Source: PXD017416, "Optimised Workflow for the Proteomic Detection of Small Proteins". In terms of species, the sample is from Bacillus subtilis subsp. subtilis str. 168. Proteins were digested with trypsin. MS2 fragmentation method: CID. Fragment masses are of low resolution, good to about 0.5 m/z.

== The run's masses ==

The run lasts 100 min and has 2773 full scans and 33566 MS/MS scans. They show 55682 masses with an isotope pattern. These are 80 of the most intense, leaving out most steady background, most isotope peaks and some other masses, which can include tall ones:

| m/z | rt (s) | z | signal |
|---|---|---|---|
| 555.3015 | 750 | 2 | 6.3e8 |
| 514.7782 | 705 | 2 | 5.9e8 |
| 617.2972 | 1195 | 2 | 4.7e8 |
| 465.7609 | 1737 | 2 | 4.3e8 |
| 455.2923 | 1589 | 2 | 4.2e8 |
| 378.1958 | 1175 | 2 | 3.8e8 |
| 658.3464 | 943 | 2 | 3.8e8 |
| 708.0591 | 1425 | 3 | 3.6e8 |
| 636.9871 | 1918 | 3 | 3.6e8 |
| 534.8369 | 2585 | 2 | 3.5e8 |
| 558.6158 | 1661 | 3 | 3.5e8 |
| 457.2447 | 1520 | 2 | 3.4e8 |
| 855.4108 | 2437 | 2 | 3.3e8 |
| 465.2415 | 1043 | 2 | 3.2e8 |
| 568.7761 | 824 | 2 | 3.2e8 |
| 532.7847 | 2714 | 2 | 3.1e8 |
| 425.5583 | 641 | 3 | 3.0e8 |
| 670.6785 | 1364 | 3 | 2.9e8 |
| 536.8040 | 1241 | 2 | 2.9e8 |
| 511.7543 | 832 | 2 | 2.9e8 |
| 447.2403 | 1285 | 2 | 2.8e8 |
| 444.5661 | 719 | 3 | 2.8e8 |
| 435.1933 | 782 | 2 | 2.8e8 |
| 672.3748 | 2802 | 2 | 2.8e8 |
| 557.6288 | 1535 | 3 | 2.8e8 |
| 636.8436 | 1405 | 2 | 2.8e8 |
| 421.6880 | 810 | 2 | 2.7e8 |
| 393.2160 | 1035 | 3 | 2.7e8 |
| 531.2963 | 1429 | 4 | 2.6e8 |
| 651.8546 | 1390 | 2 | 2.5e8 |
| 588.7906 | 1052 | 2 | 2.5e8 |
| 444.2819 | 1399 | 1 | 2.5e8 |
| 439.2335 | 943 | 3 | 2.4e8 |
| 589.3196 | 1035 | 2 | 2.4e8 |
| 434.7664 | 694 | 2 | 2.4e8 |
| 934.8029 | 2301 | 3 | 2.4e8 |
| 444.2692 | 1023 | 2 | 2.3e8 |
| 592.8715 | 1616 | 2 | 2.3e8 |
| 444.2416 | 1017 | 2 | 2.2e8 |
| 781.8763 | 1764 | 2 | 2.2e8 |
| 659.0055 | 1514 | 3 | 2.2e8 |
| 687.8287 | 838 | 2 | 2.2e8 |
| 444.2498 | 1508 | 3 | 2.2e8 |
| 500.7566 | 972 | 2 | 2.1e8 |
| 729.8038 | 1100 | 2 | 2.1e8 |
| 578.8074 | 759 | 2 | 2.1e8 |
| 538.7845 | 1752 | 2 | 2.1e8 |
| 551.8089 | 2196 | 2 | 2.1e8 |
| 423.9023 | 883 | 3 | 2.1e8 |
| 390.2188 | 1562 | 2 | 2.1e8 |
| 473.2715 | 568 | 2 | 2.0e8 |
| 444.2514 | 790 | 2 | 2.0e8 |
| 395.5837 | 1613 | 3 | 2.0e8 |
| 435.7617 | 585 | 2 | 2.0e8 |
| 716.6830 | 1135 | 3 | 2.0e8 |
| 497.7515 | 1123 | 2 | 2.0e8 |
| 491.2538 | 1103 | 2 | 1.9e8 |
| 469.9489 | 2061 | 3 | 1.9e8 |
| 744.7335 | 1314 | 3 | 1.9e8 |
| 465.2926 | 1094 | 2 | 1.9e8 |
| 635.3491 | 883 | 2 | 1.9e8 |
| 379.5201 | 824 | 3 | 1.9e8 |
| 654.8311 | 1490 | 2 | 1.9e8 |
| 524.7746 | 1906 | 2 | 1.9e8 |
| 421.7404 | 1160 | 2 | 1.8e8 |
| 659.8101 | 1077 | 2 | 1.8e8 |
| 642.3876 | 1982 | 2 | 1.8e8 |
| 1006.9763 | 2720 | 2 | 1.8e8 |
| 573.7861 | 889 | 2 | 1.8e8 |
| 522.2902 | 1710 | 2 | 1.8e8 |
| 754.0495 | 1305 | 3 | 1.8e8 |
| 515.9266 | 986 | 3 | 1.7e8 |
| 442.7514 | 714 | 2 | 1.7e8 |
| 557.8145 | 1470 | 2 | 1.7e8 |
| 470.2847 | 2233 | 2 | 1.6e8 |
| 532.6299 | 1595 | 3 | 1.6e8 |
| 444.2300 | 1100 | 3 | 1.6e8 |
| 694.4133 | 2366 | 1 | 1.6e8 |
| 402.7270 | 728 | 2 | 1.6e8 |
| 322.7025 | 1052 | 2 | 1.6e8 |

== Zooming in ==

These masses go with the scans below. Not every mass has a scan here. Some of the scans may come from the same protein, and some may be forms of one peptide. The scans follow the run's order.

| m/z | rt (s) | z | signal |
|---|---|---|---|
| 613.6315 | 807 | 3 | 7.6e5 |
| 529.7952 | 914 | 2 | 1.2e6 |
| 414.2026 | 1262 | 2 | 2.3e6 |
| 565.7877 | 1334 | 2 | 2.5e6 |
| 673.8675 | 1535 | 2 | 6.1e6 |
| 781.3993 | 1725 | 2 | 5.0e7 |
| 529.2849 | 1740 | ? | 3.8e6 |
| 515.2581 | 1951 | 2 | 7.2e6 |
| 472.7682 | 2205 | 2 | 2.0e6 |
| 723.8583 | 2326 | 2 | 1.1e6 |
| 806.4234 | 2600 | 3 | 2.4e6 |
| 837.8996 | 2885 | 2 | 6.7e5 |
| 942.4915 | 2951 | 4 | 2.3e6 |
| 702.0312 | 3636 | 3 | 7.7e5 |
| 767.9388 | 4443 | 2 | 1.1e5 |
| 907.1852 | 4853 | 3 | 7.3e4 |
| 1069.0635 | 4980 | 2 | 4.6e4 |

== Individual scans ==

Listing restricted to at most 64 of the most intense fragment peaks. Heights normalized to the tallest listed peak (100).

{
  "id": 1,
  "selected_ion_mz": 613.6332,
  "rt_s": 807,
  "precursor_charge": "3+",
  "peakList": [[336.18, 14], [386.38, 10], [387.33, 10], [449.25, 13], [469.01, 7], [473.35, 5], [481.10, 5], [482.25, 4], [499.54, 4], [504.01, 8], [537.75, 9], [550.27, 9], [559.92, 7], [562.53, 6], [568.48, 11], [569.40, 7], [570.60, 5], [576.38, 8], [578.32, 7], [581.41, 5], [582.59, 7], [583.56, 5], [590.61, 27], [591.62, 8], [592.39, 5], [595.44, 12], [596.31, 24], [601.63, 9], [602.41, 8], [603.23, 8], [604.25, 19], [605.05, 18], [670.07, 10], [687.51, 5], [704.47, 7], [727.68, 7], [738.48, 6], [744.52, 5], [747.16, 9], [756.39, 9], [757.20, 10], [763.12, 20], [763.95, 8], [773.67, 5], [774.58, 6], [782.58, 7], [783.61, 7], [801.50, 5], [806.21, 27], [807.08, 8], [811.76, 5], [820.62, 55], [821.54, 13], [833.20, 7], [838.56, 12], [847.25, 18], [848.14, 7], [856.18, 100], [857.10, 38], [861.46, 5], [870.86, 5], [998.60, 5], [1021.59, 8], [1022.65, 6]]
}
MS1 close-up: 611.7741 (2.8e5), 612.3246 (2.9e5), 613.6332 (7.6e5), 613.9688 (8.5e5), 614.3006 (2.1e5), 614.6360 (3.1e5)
What it could be:
1. KADADRYSVEQSAAAEK - 99%
What each peak is: b4 386.38 | b10²⁺ 568.48 | y6 576.38 | y12²⁺ 670.07 | y7 704.47 | b14²⁺ 747.16 | y14²⁺ 763.12 | b15²⁺ 782.58 | y15²⁺ 820.62 | y16²⁺ 856.18

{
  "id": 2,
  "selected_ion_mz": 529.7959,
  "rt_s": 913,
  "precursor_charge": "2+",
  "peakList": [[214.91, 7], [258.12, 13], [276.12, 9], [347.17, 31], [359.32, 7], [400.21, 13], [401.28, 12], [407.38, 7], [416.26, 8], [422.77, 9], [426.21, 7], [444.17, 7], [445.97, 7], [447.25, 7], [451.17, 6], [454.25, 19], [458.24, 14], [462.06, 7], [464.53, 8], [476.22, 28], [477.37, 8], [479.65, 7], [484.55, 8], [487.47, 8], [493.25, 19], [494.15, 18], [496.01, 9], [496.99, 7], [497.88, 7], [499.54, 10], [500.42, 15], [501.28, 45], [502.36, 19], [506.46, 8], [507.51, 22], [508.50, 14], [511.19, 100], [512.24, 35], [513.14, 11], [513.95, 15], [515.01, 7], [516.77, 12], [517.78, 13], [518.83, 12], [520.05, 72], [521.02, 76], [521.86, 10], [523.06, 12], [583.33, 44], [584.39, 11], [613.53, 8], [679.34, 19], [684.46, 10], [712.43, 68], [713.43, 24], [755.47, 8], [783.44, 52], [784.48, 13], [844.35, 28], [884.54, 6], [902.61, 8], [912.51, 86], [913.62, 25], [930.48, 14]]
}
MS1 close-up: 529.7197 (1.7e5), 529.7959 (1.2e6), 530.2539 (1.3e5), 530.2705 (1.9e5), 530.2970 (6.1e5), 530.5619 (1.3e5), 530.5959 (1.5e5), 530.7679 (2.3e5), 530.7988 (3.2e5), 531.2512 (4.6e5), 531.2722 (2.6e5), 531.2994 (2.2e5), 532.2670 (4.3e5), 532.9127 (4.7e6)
What it could be:
1. RALIEEAEK - 99%
What each peak is: y2-H2O 258.12 | y2 276.12 | y3 347.17 | y7²⁺ 416.26 | a4 426.21 | b4 454.25 | y4-H2O 458.24 | y4 476.22 | y4 isotope 477.37 | prec-H2O²⁺ 521.02 | b5 583.33 | b5 isotope 584.39 | b6 712.43 | b6 isotope 713.43 | a7 755.47 | b7 783.44 | b7 isotope 784.48 | y8 902.61 | b8 912.51 | b8 isotope 913.62

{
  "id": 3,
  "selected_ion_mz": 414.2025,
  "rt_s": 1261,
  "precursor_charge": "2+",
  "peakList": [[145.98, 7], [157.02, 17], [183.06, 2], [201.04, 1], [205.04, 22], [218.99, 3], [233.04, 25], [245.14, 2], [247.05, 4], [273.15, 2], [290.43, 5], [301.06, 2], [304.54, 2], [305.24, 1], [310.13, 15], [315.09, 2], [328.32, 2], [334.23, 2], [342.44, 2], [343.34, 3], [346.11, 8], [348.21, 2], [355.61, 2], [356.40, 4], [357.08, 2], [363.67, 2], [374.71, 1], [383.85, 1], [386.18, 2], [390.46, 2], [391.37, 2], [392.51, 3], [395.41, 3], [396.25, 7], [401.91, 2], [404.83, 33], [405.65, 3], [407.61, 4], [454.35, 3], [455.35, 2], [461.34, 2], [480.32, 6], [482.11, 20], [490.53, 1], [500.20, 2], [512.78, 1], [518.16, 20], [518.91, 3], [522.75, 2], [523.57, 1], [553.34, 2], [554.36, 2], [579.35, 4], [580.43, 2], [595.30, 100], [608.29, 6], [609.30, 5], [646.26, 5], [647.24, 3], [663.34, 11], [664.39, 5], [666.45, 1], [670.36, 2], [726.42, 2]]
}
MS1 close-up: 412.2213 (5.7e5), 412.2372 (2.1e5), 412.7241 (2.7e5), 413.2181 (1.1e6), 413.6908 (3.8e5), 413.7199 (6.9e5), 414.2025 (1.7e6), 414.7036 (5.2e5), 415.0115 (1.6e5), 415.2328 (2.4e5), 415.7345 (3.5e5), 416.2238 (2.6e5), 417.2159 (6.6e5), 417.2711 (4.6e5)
What it could be:
1. TMLGDYK - 90%
What each peak is: a2 205.04 | b2 233.04 | y2 310.13 | b3 346.11 | y6²⁺ 363.67 | prec-H2O²⁺ 404.83 | y4 482.11 | b5 518.16 | y5 595.30 | b6-H2O 663.34 | b6-H2O isotope 664.39 | y6 726.42

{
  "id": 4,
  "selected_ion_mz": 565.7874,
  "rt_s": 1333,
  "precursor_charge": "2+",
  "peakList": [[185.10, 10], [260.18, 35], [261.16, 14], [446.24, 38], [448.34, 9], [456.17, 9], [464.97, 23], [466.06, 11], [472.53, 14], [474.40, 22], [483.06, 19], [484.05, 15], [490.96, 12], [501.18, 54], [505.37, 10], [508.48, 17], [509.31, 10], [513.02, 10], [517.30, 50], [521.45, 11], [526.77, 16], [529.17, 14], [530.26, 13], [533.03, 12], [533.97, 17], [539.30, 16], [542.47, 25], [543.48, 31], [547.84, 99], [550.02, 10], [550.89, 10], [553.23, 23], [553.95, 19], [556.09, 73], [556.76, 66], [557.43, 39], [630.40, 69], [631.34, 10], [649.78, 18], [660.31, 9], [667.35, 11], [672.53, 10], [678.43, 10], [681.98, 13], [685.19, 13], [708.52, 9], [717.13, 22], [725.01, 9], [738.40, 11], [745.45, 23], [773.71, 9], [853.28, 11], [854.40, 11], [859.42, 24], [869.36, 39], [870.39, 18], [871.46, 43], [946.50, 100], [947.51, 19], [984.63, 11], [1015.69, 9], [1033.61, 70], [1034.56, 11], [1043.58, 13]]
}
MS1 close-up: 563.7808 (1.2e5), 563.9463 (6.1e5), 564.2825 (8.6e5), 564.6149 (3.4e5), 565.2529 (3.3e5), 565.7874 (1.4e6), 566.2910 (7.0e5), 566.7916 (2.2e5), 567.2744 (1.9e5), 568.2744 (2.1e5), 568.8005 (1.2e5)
What it could be:
1. PSSNDLAGEIK - 99%
What each peak is: b2 185.10 | y2 260.18 | y4 446.24 | b5 501.18 | y5 517.30 | prec-H2O²⁺ 556.76 | y6 630.40 | y6 isotope 631.34 | b7-H2O 667.35 | y7 745.45 | b9-H2O 853.28 | b9-NH3 854.40 | y8 859.42 | b9 871.46 | y9 946.50 | y9 isotope 947.51 | y10 1033.61 | y10 isotope 1034.56

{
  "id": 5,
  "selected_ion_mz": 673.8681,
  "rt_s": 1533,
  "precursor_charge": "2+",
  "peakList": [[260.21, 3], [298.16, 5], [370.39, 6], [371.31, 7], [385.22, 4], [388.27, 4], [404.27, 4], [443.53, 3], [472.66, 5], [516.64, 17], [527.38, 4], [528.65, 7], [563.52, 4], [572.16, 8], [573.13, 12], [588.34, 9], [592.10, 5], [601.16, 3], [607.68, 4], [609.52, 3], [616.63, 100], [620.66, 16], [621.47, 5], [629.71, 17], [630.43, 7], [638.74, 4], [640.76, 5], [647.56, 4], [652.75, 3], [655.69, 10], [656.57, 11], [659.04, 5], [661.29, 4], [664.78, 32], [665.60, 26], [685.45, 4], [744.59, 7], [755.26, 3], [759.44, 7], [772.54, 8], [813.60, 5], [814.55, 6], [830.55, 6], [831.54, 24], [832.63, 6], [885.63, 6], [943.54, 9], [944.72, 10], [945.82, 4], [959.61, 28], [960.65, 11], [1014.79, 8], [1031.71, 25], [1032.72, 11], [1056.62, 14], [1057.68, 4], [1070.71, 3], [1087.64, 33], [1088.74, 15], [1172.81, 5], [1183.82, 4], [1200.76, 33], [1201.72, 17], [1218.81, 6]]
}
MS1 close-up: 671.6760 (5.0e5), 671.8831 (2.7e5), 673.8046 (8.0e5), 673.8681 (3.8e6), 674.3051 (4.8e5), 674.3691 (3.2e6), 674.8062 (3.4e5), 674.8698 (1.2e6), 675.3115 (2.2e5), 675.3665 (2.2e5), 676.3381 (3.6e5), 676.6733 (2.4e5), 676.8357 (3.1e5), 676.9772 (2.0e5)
What it could be:
1. DSISLSRAEQLK - 99%
What each peak is: y2 260.21 | b3-H2O 298.16 | y3-H2O 370.39 | y3-NH3 371.31 | b4-H2O 385.22 | y3 388.27 | y9²⁺ 516.64 | y10²⁺ 573.13 | y5 588.34 | y11²⁺ 616.63 | prec-H2O²⁺ 664.78 | y6 744.59 | b7 759.44 | y7-NH3 814.55 | b8 830.55 | y7 831.54 | y7 isotope 832.63 | y8 944.72 | y8 isotope 945.82 | b9 959.61 | b9 isotope 960.65 | y9 1031.71 | y9 isotope 1032.72 | b10-NH3 1070.71 | b10 1087.64 | b10 isotope 1088.74 | b11 1200.76 | b11 isotope 1201.72

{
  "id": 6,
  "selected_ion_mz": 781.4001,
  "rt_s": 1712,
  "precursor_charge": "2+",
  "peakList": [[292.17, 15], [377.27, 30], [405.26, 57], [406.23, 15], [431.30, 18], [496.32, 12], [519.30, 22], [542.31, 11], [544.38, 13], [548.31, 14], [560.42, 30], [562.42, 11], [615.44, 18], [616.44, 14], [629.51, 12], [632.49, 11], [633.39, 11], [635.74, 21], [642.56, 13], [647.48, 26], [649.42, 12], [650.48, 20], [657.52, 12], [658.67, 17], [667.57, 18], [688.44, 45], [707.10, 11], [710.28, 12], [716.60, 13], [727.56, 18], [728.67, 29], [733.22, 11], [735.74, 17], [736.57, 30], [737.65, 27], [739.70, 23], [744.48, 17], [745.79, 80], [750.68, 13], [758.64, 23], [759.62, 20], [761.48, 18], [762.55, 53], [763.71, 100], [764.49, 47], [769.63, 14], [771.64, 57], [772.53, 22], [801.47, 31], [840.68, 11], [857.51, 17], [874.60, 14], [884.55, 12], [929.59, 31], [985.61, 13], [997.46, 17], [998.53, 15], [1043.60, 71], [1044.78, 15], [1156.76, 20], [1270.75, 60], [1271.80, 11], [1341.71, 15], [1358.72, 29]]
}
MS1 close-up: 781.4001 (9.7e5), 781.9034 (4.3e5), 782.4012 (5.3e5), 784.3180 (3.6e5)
What it could be:
1. YQNLNQLQENIGK - 99%
What each peak is: b2 292.17 | b3 406.23 | y4 431.30 | b4 519.30 | y5 560.42 | b5-H2O 615.44 | b5 633.39 | y6 688.44 | b6-NH3 744.48 | b6 761.48 | y7 801.47 | b7-NH3 857.51 | b7 874.60 | y8 929.59 | b8-NH3 985.61 | y9 1043.60 | y9 isotope 1044.78 | y10 1156.76 | y11 1270.75 | y11 isotope 1271.80 | b11-NH3 1341.71 | b11 1358.72

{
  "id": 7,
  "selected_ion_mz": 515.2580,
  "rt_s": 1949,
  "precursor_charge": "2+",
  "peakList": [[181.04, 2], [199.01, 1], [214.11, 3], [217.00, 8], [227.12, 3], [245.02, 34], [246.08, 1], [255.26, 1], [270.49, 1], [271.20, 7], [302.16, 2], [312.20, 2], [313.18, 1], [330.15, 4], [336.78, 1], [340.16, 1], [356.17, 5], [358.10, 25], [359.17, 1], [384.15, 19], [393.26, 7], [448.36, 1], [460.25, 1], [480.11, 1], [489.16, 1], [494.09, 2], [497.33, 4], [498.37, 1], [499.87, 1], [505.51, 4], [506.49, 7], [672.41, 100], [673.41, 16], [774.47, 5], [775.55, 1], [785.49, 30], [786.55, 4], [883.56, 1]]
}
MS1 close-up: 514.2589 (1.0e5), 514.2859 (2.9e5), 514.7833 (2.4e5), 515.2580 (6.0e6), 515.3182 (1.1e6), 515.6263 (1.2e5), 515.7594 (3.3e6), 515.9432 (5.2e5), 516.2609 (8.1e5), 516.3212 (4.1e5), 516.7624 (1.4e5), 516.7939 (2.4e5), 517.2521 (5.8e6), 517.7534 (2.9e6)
What it could be:
1. DELPDLAEK - 99%
What each peak is: a2 217.00 | b2-H2O 227.12 | b2 245.02 | b3 358.10 | b3 isotope 359.17 | y7-H2O²⁺ 384.15 | y7²⁺ 393.26 | prec-H2O²⁺ 506.49 | y6 672.41 | y6 isotope 673.41 | y7 785.49 | y7 isotope 786.55

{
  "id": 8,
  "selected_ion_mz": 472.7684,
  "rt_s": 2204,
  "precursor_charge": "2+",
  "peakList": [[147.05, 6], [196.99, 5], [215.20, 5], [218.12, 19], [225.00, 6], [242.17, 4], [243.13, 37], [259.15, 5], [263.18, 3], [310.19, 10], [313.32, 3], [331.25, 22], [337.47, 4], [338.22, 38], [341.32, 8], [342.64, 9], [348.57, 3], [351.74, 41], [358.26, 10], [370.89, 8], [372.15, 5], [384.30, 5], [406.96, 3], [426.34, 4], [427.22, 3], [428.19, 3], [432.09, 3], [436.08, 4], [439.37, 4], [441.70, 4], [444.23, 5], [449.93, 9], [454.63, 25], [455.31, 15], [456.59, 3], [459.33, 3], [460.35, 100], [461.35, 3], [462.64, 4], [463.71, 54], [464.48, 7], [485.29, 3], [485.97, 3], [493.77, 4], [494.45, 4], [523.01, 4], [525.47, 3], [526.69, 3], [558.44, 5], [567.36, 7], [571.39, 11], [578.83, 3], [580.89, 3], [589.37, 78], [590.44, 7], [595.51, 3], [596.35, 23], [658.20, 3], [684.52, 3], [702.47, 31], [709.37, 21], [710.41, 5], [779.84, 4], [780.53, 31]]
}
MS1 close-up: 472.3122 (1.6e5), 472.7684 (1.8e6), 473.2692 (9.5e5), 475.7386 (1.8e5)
What it could be:
1. ELLEELAK - 99%
What each peak is: y1 147.05 | a2 215.20 | y2 218.12 | b2 243.13 | y3-H2O 313.32 | y3 331.25 | b3-H2O 338.22 | y6²⁺ 351.74 | y4 460.35 | y4 isotope 461.35 | prec-H2O²⁺ 463.71 | b4 485.29 | y5-H2O 571.39 | y5 589.37 | y5 isotope 590.44 | b5-H2O 596.35 | y6 702.47 | b6-H2O 709.37 | b6-H2O isotope 710.41

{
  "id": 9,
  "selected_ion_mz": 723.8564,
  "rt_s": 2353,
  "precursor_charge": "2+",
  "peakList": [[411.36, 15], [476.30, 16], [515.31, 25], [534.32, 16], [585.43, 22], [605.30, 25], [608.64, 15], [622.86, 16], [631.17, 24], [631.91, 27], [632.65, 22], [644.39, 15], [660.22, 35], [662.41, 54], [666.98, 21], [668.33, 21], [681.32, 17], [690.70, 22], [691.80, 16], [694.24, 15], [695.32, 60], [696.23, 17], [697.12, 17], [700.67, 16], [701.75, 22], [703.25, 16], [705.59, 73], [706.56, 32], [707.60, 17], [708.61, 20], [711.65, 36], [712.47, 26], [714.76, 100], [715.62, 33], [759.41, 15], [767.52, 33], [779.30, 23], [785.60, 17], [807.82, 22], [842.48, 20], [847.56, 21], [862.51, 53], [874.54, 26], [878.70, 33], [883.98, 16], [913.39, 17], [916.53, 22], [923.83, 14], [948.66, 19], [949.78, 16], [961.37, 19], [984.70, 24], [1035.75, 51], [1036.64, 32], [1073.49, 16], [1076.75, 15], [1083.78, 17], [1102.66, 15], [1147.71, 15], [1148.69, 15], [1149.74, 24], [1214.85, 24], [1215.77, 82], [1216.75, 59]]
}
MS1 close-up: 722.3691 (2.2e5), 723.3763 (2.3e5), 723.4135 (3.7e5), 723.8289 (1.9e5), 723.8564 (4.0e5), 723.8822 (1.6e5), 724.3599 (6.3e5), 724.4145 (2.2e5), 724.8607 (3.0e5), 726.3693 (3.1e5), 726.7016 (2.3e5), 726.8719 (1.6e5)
What it could be:
1. DALADVSIGAAGSN[Deamidated]GK - 90%
What each peak is: y6 534.32 | b6 585.43 | y7 605.30 | y14²⁺ 631.17 | a7 or y8-H2O 644.39 | y8 662.41 | prec-H2O²⁺ 714.76 | b8-H2O 767.52 | b8 785.60 | b9 842.48 | y10 862.51 | b10 913.39 | y11 961.37 | b11 984.70 | y12 1076.75 | y13 1147.71

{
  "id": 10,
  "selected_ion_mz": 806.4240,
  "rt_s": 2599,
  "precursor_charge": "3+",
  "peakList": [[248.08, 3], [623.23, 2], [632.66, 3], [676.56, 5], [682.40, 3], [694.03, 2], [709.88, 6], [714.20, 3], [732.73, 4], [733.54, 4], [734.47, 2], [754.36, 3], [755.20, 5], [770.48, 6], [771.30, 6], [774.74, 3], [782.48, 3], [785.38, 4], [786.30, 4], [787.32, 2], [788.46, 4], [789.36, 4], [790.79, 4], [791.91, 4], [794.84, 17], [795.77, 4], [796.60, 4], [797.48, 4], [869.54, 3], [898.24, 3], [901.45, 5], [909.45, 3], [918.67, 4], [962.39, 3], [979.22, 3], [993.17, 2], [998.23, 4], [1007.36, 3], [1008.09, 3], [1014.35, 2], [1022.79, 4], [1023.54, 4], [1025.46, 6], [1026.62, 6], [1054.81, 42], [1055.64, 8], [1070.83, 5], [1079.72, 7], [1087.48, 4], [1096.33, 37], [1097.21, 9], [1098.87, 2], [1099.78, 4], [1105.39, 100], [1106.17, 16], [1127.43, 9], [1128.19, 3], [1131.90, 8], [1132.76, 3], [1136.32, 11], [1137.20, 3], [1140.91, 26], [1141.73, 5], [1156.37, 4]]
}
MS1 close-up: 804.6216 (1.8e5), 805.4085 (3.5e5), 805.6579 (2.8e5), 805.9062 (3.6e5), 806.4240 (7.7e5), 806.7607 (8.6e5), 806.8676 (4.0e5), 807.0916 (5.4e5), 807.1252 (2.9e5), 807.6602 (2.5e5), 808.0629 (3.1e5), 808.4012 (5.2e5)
What it could be:
1. HATGGAQFVSAEETLNQFRLIK - 99%
What each peak is: b7 623.23 | y5 676.56 | b14²⁺ 694.03 | b8 770.48 | b9 869.54 | y15²⁺ 898.24 | y7 918.67 | y19²⁺ 1054.81 | b20²⁺ 1079.72 | y20-H2O²⁺ 1096.33 | y20²⁺ 1105.39 | b21-H2O²⁺ 1127.43 | b21²⁺ 1136.32 | y21²⁺ 1140.91

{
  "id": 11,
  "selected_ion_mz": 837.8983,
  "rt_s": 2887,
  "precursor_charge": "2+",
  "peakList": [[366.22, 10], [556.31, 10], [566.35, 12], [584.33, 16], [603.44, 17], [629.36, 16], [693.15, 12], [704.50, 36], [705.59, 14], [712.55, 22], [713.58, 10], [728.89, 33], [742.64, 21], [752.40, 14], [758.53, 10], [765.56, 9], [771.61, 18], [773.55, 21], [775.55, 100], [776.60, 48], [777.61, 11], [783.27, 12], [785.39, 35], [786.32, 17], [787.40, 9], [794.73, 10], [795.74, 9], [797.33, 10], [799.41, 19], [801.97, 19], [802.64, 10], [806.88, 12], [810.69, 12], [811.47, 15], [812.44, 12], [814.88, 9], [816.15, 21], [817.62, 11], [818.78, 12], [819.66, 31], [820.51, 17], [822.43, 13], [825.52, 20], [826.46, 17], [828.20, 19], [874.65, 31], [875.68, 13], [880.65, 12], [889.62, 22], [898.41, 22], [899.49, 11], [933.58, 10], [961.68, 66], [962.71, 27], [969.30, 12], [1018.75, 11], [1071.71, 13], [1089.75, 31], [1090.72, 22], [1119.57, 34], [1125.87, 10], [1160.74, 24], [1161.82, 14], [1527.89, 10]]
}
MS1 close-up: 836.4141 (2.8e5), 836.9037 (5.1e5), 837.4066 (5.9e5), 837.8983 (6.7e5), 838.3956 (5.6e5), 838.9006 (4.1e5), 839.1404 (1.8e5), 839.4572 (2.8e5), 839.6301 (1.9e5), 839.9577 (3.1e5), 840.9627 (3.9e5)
What it could be:
1. TPEEVTEFLSEH[Carbamidomethyl]IS - 45%
2. TPEEVTEFLSE[Carbamidomethyl]HIS - 30%
What each peak is (best match): b5 556.31 | y5 629.36 | b12²⁺ 728.89 | y6 742.64 | b13²⁺ 785.39 | y7 889.62 | b8 933.58 | y8 1018.75 | y9 1119.57

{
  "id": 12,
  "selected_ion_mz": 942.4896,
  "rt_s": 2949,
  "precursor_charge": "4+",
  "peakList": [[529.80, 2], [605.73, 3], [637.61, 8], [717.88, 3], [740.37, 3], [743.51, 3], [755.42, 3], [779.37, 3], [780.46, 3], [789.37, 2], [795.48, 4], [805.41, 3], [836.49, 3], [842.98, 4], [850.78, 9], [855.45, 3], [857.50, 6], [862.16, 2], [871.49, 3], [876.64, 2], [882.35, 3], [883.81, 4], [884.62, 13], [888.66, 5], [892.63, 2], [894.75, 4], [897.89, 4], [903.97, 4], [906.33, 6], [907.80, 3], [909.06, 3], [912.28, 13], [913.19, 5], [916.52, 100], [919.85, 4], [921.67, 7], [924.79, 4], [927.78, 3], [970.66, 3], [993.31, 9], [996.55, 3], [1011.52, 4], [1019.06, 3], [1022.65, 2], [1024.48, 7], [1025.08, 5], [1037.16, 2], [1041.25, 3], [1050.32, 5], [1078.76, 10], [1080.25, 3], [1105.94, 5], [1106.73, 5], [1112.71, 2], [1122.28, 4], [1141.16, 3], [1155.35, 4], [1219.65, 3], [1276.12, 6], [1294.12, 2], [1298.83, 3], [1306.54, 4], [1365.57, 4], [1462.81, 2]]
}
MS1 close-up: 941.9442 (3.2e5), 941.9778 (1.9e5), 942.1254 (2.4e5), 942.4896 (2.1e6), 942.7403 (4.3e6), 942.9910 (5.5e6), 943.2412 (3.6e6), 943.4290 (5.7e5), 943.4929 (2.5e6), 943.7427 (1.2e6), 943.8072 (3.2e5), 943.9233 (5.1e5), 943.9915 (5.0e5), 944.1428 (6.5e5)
What it could be: not identified

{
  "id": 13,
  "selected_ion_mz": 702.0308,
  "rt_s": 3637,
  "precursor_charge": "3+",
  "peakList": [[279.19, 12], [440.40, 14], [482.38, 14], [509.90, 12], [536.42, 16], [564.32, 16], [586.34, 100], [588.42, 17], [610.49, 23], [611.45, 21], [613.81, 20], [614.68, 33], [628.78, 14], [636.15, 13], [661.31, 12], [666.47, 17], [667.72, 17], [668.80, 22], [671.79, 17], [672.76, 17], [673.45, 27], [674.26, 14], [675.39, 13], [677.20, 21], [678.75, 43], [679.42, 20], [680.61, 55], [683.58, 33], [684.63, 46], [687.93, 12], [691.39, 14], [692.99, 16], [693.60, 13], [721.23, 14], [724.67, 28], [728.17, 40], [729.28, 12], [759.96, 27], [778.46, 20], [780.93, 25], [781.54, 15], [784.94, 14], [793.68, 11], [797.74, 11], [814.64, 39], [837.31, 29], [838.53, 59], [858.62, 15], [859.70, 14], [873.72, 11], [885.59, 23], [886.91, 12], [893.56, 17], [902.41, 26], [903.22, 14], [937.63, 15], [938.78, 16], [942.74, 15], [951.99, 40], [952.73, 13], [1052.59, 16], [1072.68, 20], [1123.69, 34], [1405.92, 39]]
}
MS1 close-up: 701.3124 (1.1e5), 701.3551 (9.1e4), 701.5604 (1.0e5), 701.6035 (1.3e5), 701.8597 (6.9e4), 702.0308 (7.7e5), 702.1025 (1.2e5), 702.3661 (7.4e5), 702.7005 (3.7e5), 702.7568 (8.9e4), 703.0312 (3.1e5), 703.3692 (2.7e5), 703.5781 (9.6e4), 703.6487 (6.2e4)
What it could be: unknown

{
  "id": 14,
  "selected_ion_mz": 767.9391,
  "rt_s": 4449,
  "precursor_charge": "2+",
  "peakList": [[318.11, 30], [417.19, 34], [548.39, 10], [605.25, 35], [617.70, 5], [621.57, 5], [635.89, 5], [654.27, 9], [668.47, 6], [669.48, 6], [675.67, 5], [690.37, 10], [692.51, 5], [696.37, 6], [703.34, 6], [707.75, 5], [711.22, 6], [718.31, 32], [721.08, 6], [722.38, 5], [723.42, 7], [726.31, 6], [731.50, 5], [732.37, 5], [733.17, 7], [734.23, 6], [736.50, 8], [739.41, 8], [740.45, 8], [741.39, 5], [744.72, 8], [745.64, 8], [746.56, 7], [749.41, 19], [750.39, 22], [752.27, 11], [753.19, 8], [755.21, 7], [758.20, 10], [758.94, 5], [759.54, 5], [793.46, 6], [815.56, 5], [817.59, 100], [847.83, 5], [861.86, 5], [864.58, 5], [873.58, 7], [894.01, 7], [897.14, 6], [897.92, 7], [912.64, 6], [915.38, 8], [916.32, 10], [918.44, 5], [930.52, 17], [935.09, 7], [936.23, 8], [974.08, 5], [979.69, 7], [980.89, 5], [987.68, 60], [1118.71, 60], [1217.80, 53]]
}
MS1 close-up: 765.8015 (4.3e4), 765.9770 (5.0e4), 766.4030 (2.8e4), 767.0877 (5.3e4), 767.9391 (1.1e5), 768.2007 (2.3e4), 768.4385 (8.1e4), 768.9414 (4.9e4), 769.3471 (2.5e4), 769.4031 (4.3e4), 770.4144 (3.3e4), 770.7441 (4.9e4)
What it could be:
1. [Delta:H(2)C(2)]-YQVMGIPSLLIFK - 85%
What each peak is: b2 318.11 | b3 417.19 | b4 548.39 | b5 605.25 | a6 690.37 | b6 718.31 | prec-H2O²⁺ 758.94 | b7 815.56 | y7 817.59 | y8-H2O 912.64 | y8 930.52 | y9 987.68 | y10 1118.71 | y11 1217.80

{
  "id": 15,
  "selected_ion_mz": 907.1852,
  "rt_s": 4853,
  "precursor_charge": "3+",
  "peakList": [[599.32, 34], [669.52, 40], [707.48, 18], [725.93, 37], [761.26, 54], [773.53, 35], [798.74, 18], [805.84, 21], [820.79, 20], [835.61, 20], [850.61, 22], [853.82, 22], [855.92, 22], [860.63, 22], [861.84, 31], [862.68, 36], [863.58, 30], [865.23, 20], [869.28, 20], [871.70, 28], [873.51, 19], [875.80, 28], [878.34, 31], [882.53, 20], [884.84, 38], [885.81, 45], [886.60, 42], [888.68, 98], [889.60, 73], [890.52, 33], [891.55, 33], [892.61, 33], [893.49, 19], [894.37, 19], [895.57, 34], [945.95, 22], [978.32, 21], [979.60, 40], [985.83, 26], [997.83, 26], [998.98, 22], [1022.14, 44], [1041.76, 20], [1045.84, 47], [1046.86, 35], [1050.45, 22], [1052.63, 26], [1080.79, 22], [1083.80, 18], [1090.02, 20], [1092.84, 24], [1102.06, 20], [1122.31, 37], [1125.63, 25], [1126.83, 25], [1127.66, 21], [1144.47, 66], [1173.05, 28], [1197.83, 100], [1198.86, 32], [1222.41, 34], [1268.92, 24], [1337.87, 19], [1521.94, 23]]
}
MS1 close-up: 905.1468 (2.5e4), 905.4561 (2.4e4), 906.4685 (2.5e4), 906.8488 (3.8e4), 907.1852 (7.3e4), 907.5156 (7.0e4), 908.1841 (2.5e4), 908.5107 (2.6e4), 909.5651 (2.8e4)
What it could be:
1. ALYKALIASGIQIPNYGSVLLTVADK picked at isotope +1 - 30%
What each peak is: b7 773.53 | y22²⁺ 1122.31 | b22²⁺ 1144.47

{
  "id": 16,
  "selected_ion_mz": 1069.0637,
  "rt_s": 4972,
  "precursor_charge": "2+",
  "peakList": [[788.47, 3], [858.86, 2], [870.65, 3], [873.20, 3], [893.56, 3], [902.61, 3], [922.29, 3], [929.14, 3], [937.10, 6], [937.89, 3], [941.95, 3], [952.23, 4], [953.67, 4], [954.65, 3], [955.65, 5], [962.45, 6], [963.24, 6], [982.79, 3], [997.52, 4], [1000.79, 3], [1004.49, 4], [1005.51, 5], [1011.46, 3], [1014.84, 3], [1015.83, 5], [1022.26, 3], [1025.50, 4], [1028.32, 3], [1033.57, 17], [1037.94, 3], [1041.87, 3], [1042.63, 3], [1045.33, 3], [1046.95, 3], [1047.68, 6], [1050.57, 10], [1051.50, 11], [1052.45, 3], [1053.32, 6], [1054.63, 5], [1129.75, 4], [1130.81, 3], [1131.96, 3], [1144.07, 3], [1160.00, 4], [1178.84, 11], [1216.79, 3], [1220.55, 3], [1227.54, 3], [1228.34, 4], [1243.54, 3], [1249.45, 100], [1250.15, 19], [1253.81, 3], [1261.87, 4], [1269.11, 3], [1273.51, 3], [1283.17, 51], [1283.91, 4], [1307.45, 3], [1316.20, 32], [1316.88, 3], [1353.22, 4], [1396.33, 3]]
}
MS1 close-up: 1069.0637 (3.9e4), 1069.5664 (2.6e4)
What it could be: unknown

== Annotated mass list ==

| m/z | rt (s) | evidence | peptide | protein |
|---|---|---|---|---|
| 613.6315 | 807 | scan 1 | KADADRYSVEQSAAAEK | floT |
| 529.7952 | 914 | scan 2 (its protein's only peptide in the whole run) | RALIEEAEK | yhdR (rests on one peptide) |
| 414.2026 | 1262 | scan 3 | TMLGDYK | ywqI |
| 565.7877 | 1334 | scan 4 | PSSNDLAGEIK | yueB |
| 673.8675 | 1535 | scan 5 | DSISLSRAEQLK | ykvY |
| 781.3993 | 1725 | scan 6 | YQNLNQLQENIGK | yueB |
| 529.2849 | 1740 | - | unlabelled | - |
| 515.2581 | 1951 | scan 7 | DELPDLAEK | ydbP |
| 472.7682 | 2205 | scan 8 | ELLEELAK | yonI |
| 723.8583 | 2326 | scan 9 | DALADVSIGAAGSN[Deamidated]GK | ywqI |
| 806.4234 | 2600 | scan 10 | HATGGAQFVSAEETLNQFRLIK | ykvY |
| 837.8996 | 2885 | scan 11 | TPEEVTEFLSEH[Carbamidomethyl]IS (only a guess) | ydbP, if the peptide is right |
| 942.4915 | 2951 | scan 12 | unlabelled | - |
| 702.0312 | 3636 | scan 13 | unlabelled | - |
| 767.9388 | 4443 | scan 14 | [Delta:H(2)C(2)]-YQVMGIPSLLIFK | ydbP |
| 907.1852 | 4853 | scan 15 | ALYKALIASGIQIPNYGSVLLTVADK picked at isotope +1 (only a guess) | pyrAB, if the peptide is right |
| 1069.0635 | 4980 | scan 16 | unlabelled | - |

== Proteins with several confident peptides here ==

- Scans 3 and 9: 2 peptides of Protein YwqI (ywqI, P96721). These scans cover residues 20-35 and 53-59 of its 86 residues.
- Scans 4 and 6: 2 peptides of ESX secretion system protein YueB (yueB, O32101). These scans cover residues 199-209 and 358-370 of its 1076 residues.
- Scans 5 and 10: 2 peptides of Putative dipeptidase YkvY (ykvY, O31689). These scans cover residues 105-138 of its 363 residues.
- Scans 7 and 14: 2 peptides of Thioredoxin-like protein YdbP (ydbP, P96611). These scans cover residues 57-78 of its 106 residues. Scan 11 may belong here too.